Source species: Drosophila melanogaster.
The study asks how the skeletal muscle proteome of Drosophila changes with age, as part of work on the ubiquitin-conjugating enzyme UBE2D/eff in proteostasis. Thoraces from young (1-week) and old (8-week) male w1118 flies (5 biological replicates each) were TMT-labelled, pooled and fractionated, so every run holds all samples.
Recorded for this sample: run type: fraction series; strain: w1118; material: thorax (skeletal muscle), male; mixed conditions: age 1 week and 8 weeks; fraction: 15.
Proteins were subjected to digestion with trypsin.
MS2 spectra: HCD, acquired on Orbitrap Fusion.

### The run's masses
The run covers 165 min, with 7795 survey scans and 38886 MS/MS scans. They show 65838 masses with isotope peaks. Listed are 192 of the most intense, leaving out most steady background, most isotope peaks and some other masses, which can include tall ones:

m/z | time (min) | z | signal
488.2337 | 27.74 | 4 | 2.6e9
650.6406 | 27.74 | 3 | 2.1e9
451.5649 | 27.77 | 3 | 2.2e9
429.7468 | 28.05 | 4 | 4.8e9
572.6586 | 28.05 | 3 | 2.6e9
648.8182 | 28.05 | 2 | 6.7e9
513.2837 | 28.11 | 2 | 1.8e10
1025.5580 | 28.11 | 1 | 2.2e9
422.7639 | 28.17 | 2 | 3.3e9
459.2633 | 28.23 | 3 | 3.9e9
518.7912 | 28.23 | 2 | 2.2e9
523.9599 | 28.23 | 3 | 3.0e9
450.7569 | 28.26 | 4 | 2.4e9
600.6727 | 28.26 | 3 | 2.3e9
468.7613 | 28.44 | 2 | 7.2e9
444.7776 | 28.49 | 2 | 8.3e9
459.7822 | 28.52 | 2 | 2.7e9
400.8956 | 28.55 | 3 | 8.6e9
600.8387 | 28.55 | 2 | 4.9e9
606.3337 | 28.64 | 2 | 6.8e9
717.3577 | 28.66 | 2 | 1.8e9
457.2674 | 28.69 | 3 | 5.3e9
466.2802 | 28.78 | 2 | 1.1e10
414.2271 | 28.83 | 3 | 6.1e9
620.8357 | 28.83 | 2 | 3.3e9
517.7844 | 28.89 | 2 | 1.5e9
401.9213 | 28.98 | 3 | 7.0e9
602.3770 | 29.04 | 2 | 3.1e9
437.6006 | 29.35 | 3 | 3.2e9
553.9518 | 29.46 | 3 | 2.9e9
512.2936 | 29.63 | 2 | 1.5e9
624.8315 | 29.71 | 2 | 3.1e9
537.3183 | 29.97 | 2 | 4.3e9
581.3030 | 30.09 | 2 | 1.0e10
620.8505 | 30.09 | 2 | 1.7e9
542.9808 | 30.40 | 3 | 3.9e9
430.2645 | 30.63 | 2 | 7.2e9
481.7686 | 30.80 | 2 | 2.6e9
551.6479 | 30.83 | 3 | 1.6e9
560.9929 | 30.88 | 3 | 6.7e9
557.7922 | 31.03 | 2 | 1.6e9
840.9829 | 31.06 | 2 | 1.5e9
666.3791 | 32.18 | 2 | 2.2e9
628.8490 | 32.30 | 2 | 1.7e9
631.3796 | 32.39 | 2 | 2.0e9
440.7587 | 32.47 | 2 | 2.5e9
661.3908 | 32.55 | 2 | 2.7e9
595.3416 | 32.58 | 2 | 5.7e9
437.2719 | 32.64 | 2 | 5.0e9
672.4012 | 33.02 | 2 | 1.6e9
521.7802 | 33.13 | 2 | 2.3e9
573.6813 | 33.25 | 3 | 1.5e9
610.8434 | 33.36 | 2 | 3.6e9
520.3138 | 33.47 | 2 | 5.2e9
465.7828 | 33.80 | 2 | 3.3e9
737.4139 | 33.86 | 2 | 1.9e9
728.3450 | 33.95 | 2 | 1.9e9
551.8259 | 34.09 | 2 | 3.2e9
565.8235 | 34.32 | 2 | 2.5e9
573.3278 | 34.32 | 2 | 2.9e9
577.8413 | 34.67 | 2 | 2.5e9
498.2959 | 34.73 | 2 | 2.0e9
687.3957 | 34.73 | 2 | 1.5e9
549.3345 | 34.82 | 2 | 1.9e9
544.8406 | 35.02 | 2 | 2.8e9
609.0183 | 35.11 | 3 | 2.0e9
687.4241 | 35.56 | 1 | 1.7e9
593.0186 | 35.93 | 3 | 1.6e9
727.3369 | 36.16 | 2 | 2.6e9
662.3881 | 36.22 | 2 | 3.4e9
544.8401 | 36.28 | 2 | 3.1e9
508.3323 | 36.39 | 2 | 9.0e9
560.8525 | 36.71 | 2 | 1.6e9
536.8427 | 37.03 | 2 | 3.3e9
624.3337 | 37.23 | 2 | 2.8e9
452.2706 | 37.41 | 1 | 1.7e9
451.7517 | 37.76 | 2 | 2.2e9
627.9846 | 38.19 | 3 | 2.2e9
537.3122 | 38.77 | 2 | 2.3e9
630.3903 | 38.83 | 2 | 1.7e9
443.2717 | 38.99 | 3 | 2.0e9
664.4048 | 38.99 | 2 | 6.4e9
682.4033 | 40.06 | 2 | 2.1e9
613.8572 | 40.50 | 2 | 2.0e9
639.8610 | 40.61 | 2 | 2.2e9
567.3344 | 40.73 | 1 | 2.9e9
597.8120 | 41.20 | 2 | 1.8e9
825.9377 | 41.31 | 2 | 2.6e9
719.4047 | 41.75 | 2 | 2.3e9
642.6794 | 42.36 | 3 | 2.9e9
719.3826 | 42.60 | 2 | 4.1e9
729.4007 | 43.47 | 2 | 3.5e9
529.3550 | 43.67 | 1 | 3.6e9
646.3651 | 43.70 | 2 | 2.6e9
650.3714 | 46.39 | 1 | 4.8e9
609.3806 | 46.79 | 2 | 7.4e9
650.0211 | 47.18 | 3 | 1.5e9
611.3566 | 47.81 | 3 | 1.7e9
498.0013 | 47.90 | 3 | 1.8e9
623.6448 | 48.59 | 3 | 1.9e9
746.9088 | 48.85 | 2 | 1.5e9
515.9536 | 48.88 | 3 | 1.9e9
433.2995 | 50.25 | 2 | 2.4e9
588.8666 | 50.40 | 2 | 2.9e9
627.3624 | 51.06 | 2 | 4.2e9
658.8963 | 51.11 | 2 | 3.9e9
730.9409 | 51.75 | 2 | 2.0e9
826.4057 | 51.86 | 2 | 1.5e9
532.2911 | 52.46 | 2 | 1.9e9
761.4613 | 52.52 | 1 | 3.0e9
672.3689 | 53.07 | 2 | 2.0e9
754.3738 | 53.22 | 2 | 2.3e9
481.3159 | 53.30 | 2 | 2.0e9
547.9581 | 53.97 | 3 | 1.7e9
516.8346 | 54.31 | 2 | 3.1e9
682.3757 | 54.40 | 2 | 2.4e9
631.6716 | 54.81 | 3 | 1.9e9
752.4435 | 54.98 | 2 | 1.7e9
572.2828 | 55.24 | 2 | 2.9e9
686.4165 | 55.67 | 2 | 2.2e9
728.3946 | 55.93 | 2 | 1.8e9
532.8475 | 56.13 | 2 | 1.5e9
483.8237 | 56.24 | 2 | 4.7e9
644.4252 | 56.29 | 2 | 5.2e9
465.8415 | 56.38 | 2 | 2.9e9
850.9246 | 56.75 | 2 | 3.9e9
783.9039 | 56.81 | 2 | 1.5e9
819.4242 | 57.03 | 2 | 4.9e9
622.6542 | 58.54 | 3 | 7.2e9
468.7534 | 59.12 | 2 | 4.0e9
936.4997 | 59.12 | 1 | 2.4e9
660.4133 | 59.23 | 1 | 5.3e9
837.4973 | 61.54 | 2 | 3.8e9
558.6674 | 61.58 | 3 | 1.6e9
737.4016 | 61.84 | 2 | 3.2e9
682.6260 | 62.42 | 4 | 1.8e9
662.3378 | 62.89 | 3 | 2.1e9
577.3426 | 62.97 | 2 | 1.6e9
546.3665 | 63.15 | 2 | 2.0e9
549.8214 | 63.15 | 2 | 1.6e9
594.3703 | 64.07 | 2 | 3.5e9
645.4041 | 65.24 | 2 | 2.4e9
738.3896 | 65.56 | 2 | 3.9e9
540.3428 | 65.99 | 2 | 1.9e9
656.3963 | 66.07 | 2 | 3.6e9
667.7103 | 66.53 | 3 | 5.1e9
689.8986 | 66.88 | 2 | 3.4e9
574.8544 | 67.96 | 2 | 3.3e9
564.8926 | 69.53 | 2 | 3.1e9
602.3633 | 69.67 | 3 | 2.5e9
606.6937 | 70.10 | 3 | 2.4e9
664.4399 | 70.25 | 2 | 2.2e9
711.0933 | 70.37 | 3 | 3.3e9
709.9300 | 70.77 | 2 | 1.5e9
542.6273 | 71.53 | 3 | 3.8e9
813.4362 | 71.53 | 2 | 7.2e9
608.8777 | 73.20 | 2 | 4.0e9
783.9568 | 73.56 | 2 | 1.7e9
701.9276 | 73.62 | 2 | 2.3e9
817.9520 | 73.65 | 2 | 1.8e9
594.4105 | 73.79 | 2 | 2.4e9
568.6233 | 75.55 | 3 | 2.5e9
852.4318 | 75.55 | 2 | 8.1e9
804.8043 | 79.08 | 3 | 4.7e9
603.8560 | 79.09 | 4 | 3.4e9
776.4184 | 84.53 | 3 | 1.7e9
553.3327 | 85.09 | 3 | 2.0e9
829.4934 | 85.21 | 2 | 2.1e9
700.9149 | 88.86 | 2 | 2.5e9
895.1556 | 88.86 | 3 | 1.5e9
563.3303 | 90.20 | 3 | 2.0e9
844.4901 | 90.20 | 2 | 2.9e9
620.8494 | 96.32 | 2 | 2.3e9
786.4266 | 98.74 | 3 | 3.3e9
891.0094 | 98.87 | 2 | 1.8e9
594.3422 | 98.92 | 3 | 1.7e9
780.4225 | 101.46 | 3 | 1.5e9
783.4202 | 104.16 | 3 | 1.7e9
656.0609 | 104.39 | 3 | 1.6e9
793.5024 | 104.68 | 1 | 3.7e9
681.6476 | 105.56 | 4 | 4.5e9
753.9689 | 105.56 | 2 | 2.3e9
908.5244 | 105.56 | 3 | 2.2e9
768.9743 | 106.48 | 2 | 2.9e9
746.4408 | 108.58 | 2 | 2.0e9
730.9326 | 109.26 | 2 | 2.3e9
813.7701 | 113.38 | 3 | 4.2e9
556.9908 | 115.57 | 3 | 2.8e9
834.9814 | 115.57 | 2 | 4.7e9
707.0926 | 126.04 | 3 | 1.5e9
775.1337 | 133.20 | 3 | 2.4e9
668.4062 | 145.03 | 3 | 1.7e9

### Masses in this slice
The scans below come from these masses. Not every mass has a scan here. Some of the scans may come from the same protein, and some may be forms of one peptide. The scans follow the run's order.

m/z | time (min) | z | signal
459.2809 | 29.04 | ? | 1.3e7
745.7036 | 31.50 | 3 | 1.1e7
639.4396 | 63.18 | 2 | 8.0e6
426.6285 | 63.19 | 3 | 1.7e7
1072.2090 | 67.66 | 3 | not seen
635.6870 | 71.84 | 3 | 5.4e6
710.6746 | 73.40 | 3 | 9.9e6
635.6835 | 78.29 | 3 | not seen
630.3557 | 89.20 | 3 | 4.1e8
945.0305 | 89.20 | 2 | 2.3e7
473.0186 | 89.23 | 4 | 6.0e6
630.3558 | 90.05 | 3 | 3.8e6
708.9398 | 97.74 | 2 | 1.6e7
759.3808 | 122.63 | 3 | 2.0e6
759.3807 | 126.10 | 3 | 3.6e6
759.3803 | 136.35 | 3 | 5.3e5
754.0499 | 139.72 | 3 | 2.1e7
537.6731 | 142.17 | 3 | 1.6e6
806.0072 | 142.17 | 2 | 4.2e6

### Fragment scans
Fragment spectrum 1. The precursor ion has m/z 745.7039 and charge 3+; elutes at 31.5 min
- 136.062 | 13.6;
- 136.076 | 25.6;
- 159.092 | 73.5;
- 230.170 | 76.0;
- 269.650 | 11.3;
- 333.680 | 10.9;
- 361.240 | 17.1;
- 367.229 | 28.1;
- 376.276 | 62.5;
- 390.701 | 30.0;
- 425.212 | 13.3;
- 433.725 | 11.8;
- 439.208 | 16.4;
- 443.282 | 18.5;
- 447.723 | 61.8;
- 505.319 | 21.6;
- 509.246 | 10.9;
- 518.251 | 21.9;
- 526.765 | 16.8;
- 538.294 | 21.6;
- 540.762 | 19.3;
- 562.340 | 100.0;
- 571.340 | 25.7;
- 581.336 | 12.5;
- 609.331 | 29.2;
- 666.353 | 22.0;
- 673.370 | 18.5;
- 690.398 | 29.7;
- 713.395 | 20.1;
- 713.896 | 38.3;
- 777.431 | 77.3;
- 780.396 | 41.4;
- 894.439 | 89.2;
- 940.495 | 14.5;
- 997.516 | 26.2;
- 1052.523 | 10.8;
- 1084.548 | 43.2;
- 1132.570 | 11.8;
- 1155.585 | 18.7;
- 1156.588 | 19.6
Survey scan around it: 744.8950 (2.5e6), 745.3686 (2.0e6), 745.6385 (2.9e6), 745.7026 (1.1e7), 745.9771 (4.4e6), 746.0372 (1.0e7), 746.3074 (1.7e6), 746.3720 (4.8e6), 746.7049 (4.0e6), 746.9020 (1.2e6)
Peak assignments: {"y1": 376.276, "y2": 505.319, "y3": 562.340, "y4": 690.398, "y5": 777.431, "y6": 940.495, "y7": 997.516, "y8": 1084.548, "y9": 1155.585, "b1": 367.229, "b4": 538.294, "b4²⁺": 269.650, "b5": 609.331, "b6": 666.353, "b6²⁺": 333.680, "b7": 780.396, "b7²⁺": 390.701, "b8": 894.439, "b8²⁺": 447.723, "b9²⁺": 540.762, "y4-NH3": 673.370, "b8-NH3²⁺": 439.208, "a5": 581.336, "Y immonium": 136.076, "W immonium": 159.092, "intact tag": 230.170, "y9 M+1": 1156.588}
Best hit: (tmt)-HGGGAGNNWASGYSQGEK(tmt) 99%

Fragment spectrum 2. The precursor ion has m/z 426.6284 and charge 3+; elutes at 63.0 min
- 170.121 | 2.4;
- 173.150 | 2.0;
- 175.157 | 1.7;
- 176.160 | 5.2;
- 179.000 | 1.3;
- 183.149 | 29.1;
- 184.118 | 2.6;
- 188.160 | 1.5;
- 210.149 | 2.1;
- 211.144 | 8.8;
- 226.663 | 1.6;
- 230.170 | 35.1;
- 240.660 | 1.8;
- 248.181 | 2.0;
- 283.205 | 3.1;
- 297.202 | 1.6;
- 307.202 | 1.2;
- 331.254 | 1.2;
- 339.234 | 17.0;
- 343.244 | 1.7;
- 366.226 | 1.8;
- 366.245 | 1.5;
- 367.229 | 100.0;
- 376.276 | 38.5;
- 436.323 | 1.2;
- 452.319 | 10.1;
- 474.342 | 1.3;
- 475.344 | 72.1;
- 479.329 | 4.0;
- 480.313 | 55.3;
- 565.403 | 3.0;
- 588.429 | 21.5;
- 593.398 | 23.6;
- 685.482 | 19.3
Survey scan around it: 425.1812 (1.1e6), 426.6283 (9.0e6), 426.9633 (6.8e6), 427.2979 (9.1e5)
Peak assignments: {"y1": 376.276, "y2": 475.344, "y3": 588.429, "y4": 685.482, "y4²⁺": 343.244, "b1": 367.229, "b1²⁺": 184.118, "b2": 480.313, "b2²⁺": 240.660, "b3": 593.398, "b3²⁺": 297.202, "a1": 339.234, "a2": 452.319, "a3": 565.403, "internal LP-CO": 183.149, "internal LP": 211.144, "intact tag": 230.170}
Best hit: (tmt)-HILPIVK(tmt) 99%

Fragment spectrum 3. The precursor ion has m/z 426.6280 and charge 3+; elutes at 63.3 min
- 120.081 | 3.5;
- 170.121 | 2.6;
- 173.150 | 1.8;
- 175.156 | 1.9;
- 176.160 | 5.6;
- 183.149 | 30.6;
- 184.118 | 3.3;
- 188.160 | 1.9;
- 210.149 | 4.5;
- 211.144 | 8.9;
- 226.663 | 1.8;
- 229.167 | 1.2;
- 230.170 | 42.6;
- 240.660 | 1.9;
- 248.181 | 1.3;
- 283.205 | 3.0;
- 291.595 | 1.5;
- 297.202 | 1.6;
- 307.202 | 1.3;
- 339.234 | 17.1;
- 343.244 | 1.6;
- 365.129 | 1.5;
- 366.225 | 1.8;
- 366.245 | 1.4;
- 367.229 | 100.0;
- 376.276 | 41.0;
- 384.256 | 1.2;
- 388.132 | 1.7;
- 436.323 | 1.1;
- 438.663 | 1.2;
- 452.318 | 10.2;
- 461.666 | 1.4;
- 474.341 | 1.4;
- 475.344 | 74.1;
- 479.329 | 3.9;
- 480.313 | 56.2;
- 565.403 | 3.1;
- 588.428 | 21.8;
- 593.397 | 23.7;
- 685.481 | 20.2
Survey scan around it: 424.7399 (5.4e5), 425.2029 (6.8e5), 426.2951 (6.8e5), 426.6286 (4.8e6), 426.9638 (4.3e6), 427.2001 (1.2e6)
The same precursor as scan 2 and at about the same time. Shared peaks include that scan's b2²⁺, b3, b3²⁺, y1, y2, y3, y4 and y4²⁺.
Peak assignments: {"y1": 376.276, "y2": 475.344, "y3": 588.428, "y4": 685.481, "y4²⁺": 343.244, "y4³⁺": 229.167, "b1": 367.229, "b1²⁺": 184.118, "b2": 480.313, "b2²⁺": 240.660, "b3": 593.397, "b3²⁺": 297.202, "a1": 339.234, "a2": 452.318, "a3": 565.403, "internal LP-CO": 183.149, "internal LP": 211.144, "intact tag": 230.170}
Best hit: (tmt)-HILPIVK(tmt) 99%

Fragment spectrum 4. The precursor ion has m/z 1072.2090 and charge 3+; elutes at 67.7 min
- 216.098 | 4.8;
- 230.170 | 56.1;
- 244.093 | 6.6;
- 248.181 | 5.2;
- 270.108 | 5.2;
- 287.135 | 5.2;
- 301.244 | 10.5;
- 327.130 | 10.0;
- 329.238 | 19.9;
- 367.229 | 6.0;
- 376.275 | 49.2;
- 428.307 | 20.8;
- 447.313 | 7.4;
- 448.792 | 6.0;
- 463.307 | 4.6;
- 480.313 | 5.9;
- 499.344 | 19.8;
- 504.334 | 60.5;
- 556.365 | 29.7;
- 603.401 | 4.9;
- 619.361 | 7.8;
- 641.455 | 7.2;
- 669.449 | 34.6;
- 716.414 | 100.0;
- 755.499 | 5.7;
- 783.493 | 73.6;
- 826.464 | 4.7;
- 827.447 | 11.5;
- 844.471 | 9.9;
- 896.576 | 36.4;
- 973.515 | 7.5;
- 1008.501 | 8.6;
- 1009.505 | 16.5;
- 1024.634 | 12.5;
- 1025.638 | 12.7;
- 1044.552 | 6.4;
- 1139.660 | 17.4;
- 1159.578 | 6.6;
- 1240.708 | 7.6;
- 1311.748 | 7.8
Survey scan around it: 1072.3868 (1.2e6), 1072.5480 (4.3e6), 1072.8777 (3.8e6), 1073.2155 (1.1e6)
Peak assignments: {"y1": 376.275, "y2": 447.313, "y3": 504.334, "y4": 619.361, "y5": 716.414, "y6": 844.471, "y7": 973.515, "y8": 1044.552, "y9": 1159.578, "b1": 329.238, "b2": 428.307, "b3": 499.344, "b4": 556.365, "b5": 669.449, "b6": 783.493, "b7": 896.576, "b8": 1024.634, "b9": 1139.660, "b10": 1240.708, "b11": 1311.748, "y6-H2O": 826.464, "y6-NH3": 827.447, "a1": 301.244, "a5": 641.455, "a6": 755.499, "internal TN": 216.098, "internal QD": 244.093, "internal PDG": 270.108, "internal TNA": 287.135, "intact tag": 230.170, "b8 M+1": 1025.638}
Best hit: (tmt)-VVAGLNIQDTASTNAAGNEDAEQPDGAK(tmt) 99%

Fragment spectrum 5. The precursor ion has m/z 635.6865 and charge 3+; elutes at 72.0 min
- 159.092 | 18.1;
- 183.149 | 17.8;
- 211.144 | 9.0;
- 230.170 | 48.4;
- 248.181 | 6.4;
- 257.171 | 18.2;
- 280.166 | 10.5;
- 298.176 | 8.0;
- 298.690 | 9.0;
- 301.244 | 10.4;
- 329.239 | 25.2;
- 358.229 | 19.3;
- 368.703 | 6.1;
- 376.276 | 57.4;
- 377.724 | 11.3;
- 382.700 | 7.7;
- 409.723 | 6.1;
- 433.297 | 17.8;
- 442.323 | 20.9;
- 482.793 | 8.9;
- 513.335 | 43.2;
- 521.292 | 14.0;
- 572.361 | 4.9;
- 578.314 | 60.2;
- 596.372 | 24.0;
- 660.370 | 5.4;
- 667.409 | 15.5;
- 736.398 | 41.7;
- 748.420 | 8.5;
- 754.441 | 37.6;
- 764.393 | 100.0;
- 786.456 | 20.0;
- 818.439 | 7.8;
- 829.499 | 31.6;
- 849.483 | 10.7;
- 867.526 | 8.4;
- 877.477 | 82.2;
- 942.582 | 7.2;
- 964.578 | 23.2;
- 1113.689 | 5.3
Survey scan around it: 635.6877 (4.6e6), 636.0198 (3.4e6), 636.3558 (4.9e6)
Peak assignments: {"y1": 376.276, "y2": 513.335, "y2²⁺": 257.171, "y3": 660.370, "y5": 818.439, "y5²⁺": 409.723, "b1": 358.229, "b2": 521.292, "b3": 578.314, "b4": 764.393, "b5": 877.477, "y3-CH4SO": 596.372, "y4-CH4SO": 667.409, "y5-CH4SO": 754.441, "y5-CH4SO²⁺": 377.724, "y6-CH4SO": 867.526, "y7-CH4SO": 964.578, "a4": 736.398, "a5": 849.483, "internal LP-CO": 183.149, "internal LP": 211.144, "internal PIS-H2O": 280.166, "internal PIS": 298.176, "W immonium": 159.092, "intact tag": 230.170}
Best hit: (tmt)-QYGWLPISAM(ox)HK(tmt) 99%

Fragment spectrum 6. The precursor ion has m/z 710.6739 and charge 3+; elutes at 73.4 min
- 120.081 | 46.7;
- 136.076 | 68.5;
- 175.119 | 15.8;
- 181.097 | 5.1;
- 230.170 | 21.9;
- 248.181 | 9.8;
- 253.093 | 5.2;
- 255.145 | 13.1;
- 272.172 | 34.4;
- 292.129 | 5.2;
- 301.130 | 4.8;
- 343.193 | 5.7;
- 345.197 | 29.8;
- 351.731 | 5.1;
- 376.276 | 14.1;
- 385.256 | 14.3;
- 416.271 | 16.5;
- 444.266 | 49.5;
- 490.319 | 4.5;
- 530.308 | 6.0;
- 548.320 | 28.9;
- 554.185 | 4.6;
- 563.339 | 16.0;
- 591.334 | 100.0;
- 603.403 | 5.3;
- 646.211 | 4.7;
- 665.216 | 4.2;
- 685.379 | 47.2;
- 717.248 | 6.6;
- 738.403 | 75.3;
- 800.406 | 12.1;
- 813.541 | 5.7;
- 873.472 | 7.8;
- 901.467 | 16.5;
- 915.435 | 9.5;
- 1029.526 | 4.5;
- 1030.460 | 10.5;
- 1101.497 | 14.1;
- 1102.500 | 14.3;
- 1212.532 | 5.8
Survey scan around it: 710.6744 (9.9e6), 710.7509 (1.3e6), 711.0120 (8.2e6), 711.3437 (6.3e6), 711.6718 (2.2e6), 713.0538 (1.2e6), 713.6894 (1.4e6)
Peak assignments: {"y1": 175.119, "y2": 272.172, "y3": 385.256, "y4": 548.320, "y5": 685.379, "y5²⁺": 343.193, "y6": 800.406, "y7": 915.435, "y8": 1030.460, "y9": 1101.497, "b1": 345.197, "b2": 444.266, "b3": 591.334, "b4": 738.403, "b5": 901.467, "b6": 1029.526, "y2-NH3": 255.145, "y4-H2O": 530.308, "y10-NH3": 1212.532, "a2": 416.271, "a3": 563.339, "a5": 873.472, "internal DH": 253.093, "internal YQ": 292.129, "internal HY": 301.130, "F immonium": 120.081, "Y immonium": 136.076, "intact tag": 230.170, "y9 M+1": 1102.500}
Best hit: (tmt)-DVFFYQADDDHYIPR 99%

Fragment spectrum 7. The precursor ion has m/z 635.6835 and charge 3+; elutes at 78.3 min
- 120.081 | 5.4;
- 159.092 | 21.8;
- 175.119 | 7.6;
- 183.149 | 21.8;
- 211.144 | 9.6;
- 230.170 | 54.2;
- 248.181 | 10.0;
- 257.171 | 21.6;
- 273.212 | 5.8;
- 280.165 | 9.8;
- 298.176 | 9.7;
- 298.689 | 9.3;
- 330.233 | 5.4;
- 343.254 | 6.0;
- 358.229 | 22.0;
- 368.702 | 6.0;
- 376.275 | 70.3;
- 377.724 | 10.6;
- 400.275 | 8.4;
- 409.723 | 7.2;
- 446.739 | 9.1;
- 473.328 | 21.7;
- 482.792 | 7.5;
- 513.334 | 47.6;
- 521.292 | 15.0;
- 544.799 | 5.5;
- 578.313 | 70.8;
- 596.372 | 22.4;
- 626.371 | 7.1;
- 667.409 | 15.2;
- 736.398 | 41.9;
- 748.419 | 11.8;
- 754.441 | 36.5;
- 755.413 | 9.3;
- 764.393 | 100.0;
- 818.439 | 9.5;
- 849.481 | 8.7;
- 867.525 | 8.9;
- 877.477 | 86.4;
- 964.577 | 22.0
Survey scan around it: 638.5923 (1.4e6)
Same precursor as scan 5, but 6 min later. Shared peaks include that scan's b3, b4, b5, y1, y2, y2²⁺, y5 and y5²⁺.
Peak assignments: {"y1": 376.275, "y2": 513.334, "y2²⁺": 257.171, "y5": 818.439, "y5²⁺": 409.723, "b1": 358.229, "b2": 521.292, "b3": 578.313, "b4": 764.393, "b5": 877.477, "y3-CH4SO": 596.372, "y4-CH4SO": 667.409, "y5-CH4SO": 754.441, "y5-CH4SO²⁺": 377.724, "y6-CH4SO": 867.525, "y7-CH4SO": 964.577, "a1": 330.233, "a4": 736.398, "a5": 849.481, "internal LP-CO": 183.149, "internal LP": 211.144, "internal PIS-H2O": 280.165, "internal PIS": 298.176, "W immonium": 159.092, "intact tag": 230.170}
Best hit: (tmt)-QYGWLPISAM(ox)HK(tmt) 90%

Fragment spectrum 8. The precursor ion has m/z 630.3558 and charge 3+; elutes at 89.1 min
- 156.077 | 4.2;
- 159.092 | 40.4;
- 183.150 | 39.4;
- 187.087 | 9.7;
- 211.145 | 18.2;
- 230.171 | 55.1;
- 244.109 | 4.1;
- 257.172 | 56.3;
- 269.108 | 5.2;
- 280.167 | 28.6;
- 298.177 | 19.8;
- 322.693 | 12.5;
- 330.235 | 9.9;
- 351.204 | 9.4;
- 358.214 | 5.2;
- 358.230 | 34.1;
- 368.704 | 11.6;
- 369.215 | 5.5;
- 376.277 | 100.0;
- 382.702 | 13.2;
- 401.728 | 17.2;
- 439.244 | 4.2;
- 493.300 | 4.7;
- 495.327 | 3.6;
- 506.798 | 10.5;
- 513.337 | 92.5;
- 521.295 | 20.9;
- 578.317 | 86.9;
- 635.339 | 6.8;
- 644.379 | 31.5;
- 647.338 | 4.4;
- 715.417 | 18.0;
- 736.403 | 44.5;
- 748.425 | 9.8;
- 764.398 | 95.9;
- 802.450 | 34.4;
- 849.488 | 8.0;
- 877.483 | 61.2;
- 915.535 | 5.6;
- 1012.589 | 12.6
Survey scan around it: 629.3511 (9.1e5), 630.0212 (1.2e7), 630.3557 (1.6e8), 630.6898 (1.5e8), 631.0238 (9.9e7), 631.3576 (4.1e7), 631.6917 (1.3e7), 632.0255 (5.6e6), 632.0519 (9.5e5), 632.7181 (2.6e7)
Relative to scan 7, the neutral mass is about 15.98 Da lighter. Shared peaks include that scan's b1, b2, b3, b4, b5, y1, y2 and y2²⁺. Shifted by that mass, divided by the ion's charge: scan 7's y5 to 802.450, y5²⁺ to 401.728.
Peak assignments: {"y1": 376.277, "y2": 513.337, "y2²⁺": 257.172, "y3": 644.379, "y3²⁺": 322.693, "y4": 715.417, "y4²⁺": 358.214, "y5": 802.450, "y5²⁺": 401.728, "y6": 915.535, "y7": 1012.589, "y7²⁺": 506.798, "b1": 358.230, "b2": 521.295, "b3": 578.317, "b4": 764.398, "b5": 877.483, "y2-H2O": 495.327, "a1": 330.235, "a2": 493.300, "a4": 736.403, "a5": 849.488, "internal LP-CO": 183.150, "internal LP": 211.145, "internal GW": 244.109, "internal MH": 269.108, "internal PIS-H2O": 280.167, "internal PIS": 298.177, "internal PISA": 369.215, "W immonium": 159.092, "intact tag": 230.171}
Best hit: (tmt)-QYGWLPISAMHK(tmt) 99%

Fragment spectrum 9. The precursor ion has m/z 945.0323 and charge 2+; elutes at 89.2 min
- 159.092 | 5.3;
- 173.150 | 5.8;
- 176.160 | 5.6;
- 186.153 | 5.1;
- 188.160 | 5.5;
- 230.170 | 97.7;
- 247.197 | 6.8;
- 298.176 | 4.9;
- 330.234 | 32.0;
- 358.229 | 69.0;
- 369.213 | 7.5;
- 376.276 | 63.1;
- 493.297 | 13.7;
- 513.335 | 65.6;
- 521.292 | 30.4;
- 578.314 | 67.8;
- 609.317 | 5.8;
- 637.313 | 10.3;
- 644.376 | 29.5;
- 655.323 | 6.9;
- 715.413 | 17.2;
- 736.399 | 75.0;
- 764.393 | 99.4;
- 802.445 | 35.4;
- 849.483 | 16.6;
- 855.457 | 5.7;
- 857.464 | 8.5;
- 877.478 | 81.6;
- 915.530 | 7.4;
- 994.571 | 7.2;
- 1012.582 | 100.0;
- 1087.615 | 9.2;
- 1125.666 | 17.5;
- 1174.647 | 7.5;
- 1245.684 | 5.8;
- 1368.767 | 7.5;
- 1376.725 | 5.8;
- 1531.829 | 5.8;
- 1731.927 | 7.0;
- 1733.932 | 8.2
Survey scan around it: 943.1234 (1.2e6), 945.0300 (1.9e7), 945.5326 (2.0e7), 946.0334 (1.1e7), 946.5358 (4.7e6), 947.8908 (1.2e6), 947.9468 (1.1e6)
Same neutral mass as scan 8, in a different charge state and at about the same time. Recurring here: that scan's b5, y1, y2, y3, y4, y5, y6 and y7.
Peak assignments: {"y1": 376.276, "y2": 513.335, "y3": 644.376, "y4": 715.413, "y5": 802.445, "y6": 915.530, "y7": 1012.582, "y8": 1125.666, "y10": 1368.767, "y11": 1531.829, "b1": 358.229, "b2": 521.292, "b3": 578.314, "b4": 764.393, "b5": 877.478, "b7": 1087.615, "b8": 1174.647, "b9": 1245.684, "b10": 1376.725, "y7-H2O": 994.571, "a1": 330.234, "a2": 493.297, "a4": 736.399, "a5": 849.483, "internal PIS": 298.176, "internal PISA": 369.213, "internal PISAMH": 637.313, "W immonium": 159.092, "intact tag": 230.170}
Best hit: (tmt)-QYGWLPISAMHK(tmt) 99%

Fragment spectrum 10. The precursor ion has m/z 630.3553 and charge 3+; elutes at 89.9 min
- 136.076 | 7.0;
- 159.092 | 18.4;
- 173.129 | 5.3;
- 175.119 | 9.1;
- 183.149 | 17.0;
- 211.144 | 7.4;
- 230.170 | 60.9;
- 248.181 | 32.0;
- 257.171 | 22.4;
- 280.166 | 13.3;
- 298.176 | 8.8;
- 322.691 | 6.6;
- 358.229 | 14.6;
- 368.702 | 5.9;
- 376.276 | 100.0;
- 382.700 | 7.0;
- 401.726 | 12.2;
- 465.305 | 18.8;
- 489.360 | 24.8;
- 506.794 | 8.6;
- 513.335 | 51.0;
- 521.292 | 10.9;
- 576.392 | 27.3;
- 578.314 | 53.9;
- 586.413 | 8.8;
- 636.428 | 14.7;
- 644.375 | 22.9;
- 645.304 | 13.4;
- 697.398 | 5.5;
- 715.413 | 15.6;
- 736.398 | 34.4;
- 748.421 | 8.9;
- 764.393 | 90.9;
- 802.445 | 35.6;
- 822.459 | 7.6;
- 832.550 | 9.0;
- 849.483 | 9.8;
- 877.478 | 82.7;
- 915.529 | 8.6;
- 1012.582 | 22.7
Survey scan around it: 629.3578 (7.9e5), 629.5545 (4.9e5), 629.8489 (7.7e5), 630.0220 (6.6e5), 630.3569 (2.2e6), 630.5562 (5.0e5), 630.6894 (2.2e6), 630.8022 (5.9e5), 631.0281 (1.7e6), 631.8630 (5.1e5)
Same precursor as scan 8. The peaks in common include that scan's y3, y3²⁺, y4, y5, y5²⁺, y6, y7 and y7²⁺.
Peak assignments: {"y1": 376.276, "y2": 513.335, "y2²⁺": 257.171, "y3": 644.375, "y3²⁺": 322.691, "y4": 715.413, "y5": 802.445, "y5²⁺": 401.726, "y6": 915.529, "y7": 1012.582, "y7²⁺": 506.794, "b1": 358.229, "b2": 521.292, "b3": 578.314, "b4": 764.393, "b5": 877.478, "y4-H2O": 697.398, "a4": 736.398, "a5": 849.483, "internal LP-CO": 183.149, "internal LP": 211.144, "internal PIS-H2O": 280.166, "internal PIS": 298.176, "Y immonium": 136.076, "W immonium": 159.092, "intact tag": 230.170}
Best hit: (tmt)-QYGWLPISAMHK(tmt) 99%

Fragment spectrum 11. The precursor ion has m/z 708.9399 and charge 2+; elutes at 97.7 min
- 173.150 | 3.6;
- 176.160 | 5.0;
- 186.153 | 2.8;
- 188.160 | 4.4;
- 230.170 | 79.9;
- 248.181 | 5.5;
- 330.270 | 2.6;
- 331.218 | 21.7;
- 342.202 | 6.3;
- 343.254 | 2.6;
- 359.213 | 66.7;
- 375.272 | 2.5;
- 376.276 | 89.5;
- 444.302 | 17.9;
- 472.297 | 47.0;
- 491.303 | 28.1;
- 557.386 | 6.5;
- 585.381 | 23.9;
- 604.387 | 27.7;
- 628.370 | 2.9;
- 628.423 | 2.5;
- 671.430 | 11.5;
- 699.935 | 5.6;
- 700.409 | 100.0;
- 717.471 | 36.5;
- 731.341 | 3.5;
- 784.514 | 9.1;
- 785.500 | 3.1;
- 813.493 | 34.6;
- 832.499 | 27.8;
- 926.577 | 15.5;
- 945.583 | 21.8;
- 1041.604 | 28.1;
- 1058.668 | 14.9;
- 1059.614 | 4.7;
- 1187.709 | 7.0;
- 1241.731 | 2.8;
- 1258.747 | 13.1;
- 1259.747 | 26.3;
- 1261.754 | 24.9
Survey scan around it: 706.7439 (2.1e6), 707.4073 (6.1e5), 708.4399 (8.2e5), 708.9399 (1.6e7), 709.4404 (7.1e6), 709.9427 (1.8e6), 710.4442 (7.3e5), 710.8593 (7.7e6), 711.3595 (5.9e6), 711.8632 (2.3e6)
Peak assignments: {"y1": 376.276, "y2": 491.303, "y3": 604.387, "y4": 717.471, "y5": 832.499, "y6": 945.583, "y7": 1058.668, "b1": 359.213, "b2": 472.297, "b3": 585.381, "b4": 700.409, "b5": 813.493, "b6": 926.577, "b7": 1041.604, "a1": 331.218, "a2": 444.302, "a3": 557.386, "a5": 785.500, "precursor-H2O²⁺": 699.935, "internal IID": 342.202, "intact tag": 230.170}
Best hit: (tmt)-EIIDIIDK(tmt) 99%

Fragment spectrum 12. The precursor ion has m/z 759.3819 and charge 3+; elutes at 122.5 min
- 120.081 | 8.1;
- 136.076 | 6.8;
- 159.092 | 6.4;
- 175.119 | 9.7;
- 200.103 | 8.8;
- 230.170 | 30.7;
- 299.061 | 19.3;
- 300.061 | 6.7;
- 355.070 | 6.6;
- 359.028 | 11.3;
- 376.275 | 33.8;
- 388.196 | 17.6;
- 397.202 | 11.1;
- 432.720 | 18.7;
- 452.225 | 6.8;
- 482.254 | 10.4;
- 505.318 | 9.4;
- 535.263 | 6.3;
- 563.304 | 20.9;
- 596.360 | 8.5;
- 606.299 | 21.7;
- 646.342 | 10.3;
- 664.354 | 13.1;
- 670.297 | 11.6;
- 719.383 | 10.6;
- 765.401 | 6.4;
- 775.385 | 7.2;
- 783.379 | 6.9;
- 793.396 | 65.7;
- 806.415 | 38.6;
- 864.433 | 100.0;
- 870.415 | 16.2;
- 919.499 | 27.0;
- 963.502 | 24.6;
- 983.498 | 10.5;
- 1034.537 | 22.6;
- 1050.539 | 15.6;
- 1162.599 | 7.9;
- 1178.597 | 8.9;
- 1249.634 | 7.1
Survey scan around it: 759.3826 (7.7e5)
Peak assignments: {"y1": 175.119, "y3": 452.225, "y5": 670.297, "y6": 783.379, "y7": 870.415, "y8": 983.498, "b3": 563.304, "b4": 664.354, "b5": 793.396, "b6": 864.433, "b7": 963.502, "b8": 1034.537, "b9": 1162.599, "y4-CH4SO": 535.263, "y5-CH4SO": 606.299, "y6-CH4SO": 719.383, "y7-CH4SO": 806.415, "y8-CH4SO": 919.499, "y9-CH4SO": 1050.539, "y10-CH4SO": 1178.597, "y11-CH4SO": 1249.634, "b4-H2O": 646.342, "b5-H2O": 775.385, "a5": 765.401, "internal AQ": 200.103, "Y immonium": 136.076, "intact tag": 230.170}
Best hit: (tmt)-TMTTEAVAQMLSIAM(ox)YNR 99%

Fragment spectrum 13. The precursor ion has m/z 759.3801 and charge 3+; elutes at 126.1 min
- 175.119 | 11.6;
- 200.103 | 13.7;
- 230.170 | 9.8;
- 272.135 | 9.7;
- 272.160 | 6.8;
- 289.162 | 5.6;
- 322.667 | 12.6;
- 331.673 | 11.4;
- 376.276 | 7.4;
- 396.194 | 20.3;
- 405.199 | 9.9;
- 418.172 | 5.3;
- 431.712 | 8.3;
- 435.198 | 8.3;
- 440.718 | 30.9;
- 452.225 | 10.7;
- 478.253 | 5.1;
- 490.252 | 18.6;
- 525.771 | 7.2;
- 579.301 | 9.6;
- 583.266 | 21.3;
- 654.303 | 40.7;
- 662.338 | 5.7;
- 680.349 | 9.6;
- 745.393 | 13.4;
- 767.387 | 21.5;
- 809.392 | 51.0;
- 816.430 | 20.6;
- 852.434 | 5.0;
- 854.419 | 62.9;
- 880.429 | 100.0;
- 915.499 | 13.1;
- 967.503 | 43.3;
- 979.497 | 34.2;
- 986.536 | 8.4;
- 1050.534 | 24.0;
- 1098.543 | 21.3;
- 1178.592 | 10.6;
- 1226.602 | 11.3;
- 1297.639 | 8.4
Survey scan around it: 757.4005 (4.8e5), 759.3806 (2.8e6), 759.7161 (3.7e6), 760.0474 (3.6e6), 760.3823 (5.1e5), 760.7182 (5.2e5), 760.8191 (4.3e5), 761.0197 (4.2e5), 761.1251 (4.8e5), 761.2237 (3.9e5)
Peak assignments: {"y1": 175.119, "y2": 289.162, "y3": 452.225, "y4": 583.266, "y5": 654.303, "y6": 767.387, "y7": 854.419, "y8": 967.503, "y9": 1098.543, "y10": 1226.602, "y11": 1297.639, "b2": 478.253, "b3": 579.301, "b4": 680.349, "b5": 809.392, "b6": 880.429, "b7": 979.497, "b8": 1050.534, "b9": 1178.592, "y2-NH3": 272.135, "y3-NH3": 435.198, "b4-H2O": 662.338, "b5-CH4SO": 745.393, "b6-CH4SO": 816.430, "b7-CH4SO": 915.499, "b8-CH4SO": 986.536, "a6": 852.434, "internal AQ": 200.103, "internal SIA": 272.160, "intact tag": 230.170}
Best hit: (tmt)-TM(ox)TTEAVAQMLSIAMYNR 99%

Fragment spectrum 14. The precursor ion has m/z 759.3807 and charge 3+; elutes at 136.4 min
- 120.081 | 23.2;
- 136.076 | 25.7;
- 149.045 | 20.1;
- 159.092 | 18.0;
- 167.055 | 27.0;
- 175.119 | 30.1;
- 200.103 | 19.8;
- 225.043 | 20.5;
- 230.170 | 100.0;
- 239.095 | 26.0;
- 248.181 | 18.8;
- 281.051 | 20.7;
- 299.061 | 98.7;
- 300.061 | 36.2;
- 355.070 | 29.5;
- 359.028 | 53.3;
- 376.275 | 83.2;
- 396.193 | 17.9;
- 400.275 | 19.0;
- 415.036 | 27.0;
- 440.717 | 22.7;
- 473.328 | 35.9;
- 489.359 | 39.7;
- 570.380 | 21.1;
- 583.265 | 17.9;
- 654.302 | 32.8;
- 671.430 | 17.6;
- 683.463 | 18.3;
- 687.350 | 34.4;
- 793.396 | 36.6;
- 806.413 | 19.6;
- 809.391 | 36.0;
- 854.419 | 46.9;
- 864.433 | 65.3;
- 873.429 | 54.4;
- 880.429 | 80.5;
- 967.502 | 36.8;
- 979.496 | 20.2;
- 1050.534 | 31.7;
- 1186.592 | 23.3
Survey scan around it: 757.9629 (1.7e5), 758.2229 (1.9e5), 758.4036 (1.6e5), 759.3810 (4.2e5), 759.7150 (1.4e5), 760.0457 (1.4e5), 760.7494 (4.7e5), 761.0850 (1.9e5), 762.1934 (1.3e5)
Same precursor as scan 13, but 10 min later. Shared peaks include that scan's b6, b7, b8, y1, y4, y5, y7 and y8.
Peak assignments: {"y1": 175.119, "y4": 583.265, "y5": 654.302, "y7": 854.419, "y8": 967.502, "b5": 809.391, "b6": 880.429, "b7": 979.496, "b8": 1050.534, "Y immonium": 136.076, "intact tag": 230.170}
Best hit: (tmt)-TM(ox)TTEAVAQMLSIAMYNR 99%

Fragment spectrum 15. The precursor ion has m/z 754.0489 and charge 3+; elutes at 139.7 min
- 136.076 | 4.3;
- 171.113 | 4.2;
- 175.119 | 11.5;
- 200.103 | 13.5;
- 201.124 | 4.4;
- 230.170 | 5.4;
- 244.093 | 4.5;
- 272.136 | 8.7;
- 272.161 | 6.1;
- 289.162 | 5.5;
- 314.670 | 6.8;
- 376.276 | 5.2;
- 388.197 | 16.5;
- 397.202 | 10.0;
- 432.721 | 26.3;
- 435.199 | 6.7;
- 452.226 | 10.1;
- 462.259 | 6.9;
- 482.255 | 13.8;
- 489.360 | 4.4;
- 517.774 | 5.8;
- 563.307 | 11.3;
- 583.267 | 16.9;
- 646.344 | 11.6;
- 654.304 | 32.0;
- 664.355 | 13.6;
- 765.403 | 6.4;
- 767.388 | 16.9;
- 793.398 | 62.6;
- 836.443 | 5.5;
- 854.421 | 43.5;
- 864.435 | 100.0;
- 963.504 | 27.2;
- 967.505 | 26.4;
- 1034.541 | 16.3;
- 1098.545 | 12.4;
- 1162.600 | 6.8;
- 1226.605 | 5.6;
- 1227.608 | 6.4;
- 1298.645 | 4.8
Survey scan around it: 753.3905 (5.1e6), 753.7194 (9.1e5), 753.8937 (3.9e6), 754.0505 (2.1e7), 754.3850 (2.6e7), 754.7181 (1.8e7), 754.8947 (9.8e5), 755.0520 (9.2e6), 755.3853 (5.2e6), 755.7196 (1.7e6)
Compared with scan 13, this peptide measures about 15.99 Da lighter. The peaks in common include that scan's y3, y4, y5, y6, y7, y8, y9 and y10. Moved by the same mass: that scan's b2 to 462.259, b3 to 563.307, b4 to 664.355, b5 to 793.398, b6 to 864.435.
Peak assignments: {"y1": 175.119, "y2": 289.162, "y3": 452.226, "y4": 583.267, "y5": 654.304, "y6": 767.388, "y7": 854.421, "y8": 967.505, "y9": 1098.545, "y10": 1226.605, "b2": 462.259, "b3": 563.307, "b4": 664.355, "b5": 793.398, "b6": 864.435, "b7": 963.504, "b8": 1034.541, "b9": 1162.600, "y2-NH3": 272.136, "y3-NH3": 435.199, "b4-H2O": 646.344, "a5": 765.403, "a6": 836.443, "internal AV": 171.113, "internal AQ": 200.103, "internal LS": 201.124, "internal SIA": 272.161, "Y immonium": 136.076, "intact tag": 230.170, "y10 M+1": 1227.608}
Best hit: (tmt)-TMTTEAVAQMLSIAMYNR 99%

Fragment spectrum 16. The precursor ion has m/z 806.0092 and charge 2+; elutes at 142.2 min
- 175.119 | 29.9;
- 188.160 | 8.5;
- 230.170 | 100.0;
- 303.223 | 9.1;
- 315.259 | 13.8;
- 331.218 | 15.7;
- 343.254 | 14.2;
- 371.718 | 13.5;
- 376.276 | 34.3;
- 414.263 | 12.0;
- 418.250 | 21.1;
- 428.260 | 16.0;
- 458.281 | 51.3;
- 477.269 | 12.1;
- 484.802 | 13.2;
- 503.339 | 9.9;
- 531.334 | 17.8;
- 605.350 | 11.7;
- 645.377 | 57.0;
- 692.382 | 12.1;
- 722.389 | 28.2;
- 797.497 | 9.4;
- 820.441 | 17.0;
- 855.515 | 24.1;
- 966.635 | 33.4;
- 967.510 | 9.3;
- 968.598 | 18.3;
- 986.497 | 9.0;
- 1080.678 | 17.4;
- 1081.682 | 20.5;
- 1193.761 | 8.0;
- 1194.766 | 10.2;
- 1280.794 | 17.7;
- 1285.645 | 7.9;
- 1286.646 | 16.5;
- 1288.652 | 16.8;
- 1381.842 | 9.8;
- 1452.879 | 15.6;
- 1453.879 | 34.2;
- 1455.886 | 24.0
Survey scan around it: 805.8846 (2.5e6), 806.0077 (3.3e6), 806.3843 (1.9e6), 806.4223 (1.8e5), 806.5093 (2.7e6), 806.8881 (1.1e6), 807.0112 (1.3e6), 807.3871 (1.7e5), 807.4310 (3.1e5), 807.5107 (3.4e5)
Peak assignments: {"y1": 175.119, "y8": 966.635, "y9": 1080.678, "y10": 1193.761, "y11": 1280.794, "b1": 331.218, "b2": 418.250, "b3": 531.334, "b4": 645.377, "b6": 855.515, "b7": 968.598, "b8": 1081.682, "b9": 1194.766, "a1": 303.223, "a3": 503.339, "precursor-NH3²⁺": 797.497, "intact tag": 230.170}
Best hit: (tmt)-TSLNPIILLLER 99%

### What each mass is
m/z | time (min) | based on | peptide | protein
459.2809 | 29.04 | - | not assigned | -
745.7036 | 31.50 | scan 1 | (tmt)-HGGGAGNNWASGYSQGEK(tmt) | gammaTub23C
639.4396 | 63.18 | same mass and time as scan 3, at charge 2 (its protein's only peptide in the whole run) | (tmt)-HILPIVK(tmt) | EG:152A3.5 protein (Fbgn0003116;pn protein) (O18399) (rests on one peptide)
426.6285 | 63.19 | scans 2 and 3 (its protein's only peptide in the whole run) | (tmt)-HILPIVK(tmt) | EG:152A3.5 protein (Fbgn0003116;pn protein) (O18399) (rests on one peptide)
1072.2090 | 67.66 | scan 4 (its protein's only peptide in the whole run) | (tmt)-VVAGLNIQDTASTNAAGNEDAEQPDGAK(tmt) | Nmt (rests on one peptide)
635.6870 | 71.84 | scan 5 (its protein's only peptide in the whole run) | (tmt)-QYGWLPISAM(ox)HK(tmt) | ND-24 (rests on one peptide)
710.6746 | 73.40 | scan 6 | (tmt)-DVFFYQADDDHYIPR | gammaTub23C
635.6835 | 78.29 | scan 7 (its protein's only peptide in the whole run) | (tmt)-QYGWLPISAM(ox)HK(tmt) | ND-24 (rests on one peptide)
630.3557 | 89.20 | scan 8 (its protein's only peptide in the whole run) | (tmt)-QYGWLPISAMHK(tmt) | ND-24 (rests on one peptide)
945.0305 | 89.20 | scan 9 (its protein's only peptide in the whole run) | (tmt)-QYGWLPISAMHK(tmt) | ND-24 (rests on one peptide)
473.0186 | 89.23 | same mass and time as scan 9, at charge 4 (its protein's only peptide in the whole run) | (tmt)-QYGWLPISAMHK(tmt) | ND-24 (rests on one peptide)
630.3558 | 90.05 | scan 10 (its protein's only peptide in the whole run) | (tmt)-QYGWLPISAMHK(tmt) | ND-24 (rests on one peptide)
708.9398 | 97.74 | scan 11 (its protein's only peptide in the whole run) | (tmt)-EIIDIIDK(tmt) | Probable ATP-dependent RNA helicase DDX23 (Q9VJ74) (rests on one peptide)
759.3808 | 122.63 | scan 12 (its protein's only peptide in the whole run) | (tmt)-TMTTEAVAQMLSIAM(ox)YNR | Prosbeta6 (rests on one peptide)
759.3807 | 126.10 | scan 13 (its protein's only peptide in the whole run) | (tmt)-TM(ox)TTEAVAQMLSIAMYNR | Prosbeta6 (rests on one peptide)
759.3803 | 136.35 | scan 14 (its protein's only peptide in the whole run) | (tmt)-TM(ox)TTEAVAQMLSIAMYNR | Prosbeta6 (rests on one peptide)
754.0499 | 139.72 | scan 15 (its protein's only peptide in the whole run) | (tmt)-TMTTEAVAQMLSIAMYNR | Prosbeta6 (rests on one peptide)
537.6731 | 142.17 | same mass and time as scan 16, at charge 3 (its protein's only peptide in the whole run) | (tmt)-TSLNPIILLLER | SLO2 (rests on one peptide)
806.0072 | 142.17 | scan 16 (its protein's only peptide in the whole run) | (tmt)-TSLNPIILLLER | SLO2 (rests on one peptide)

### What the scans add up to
- Scans 1 and 6: 2 peptides of Tubulin gamma-1 chain (gammaTub23C, P23257). These scans cover residues 49-63 and 96-113 of its 475 residues.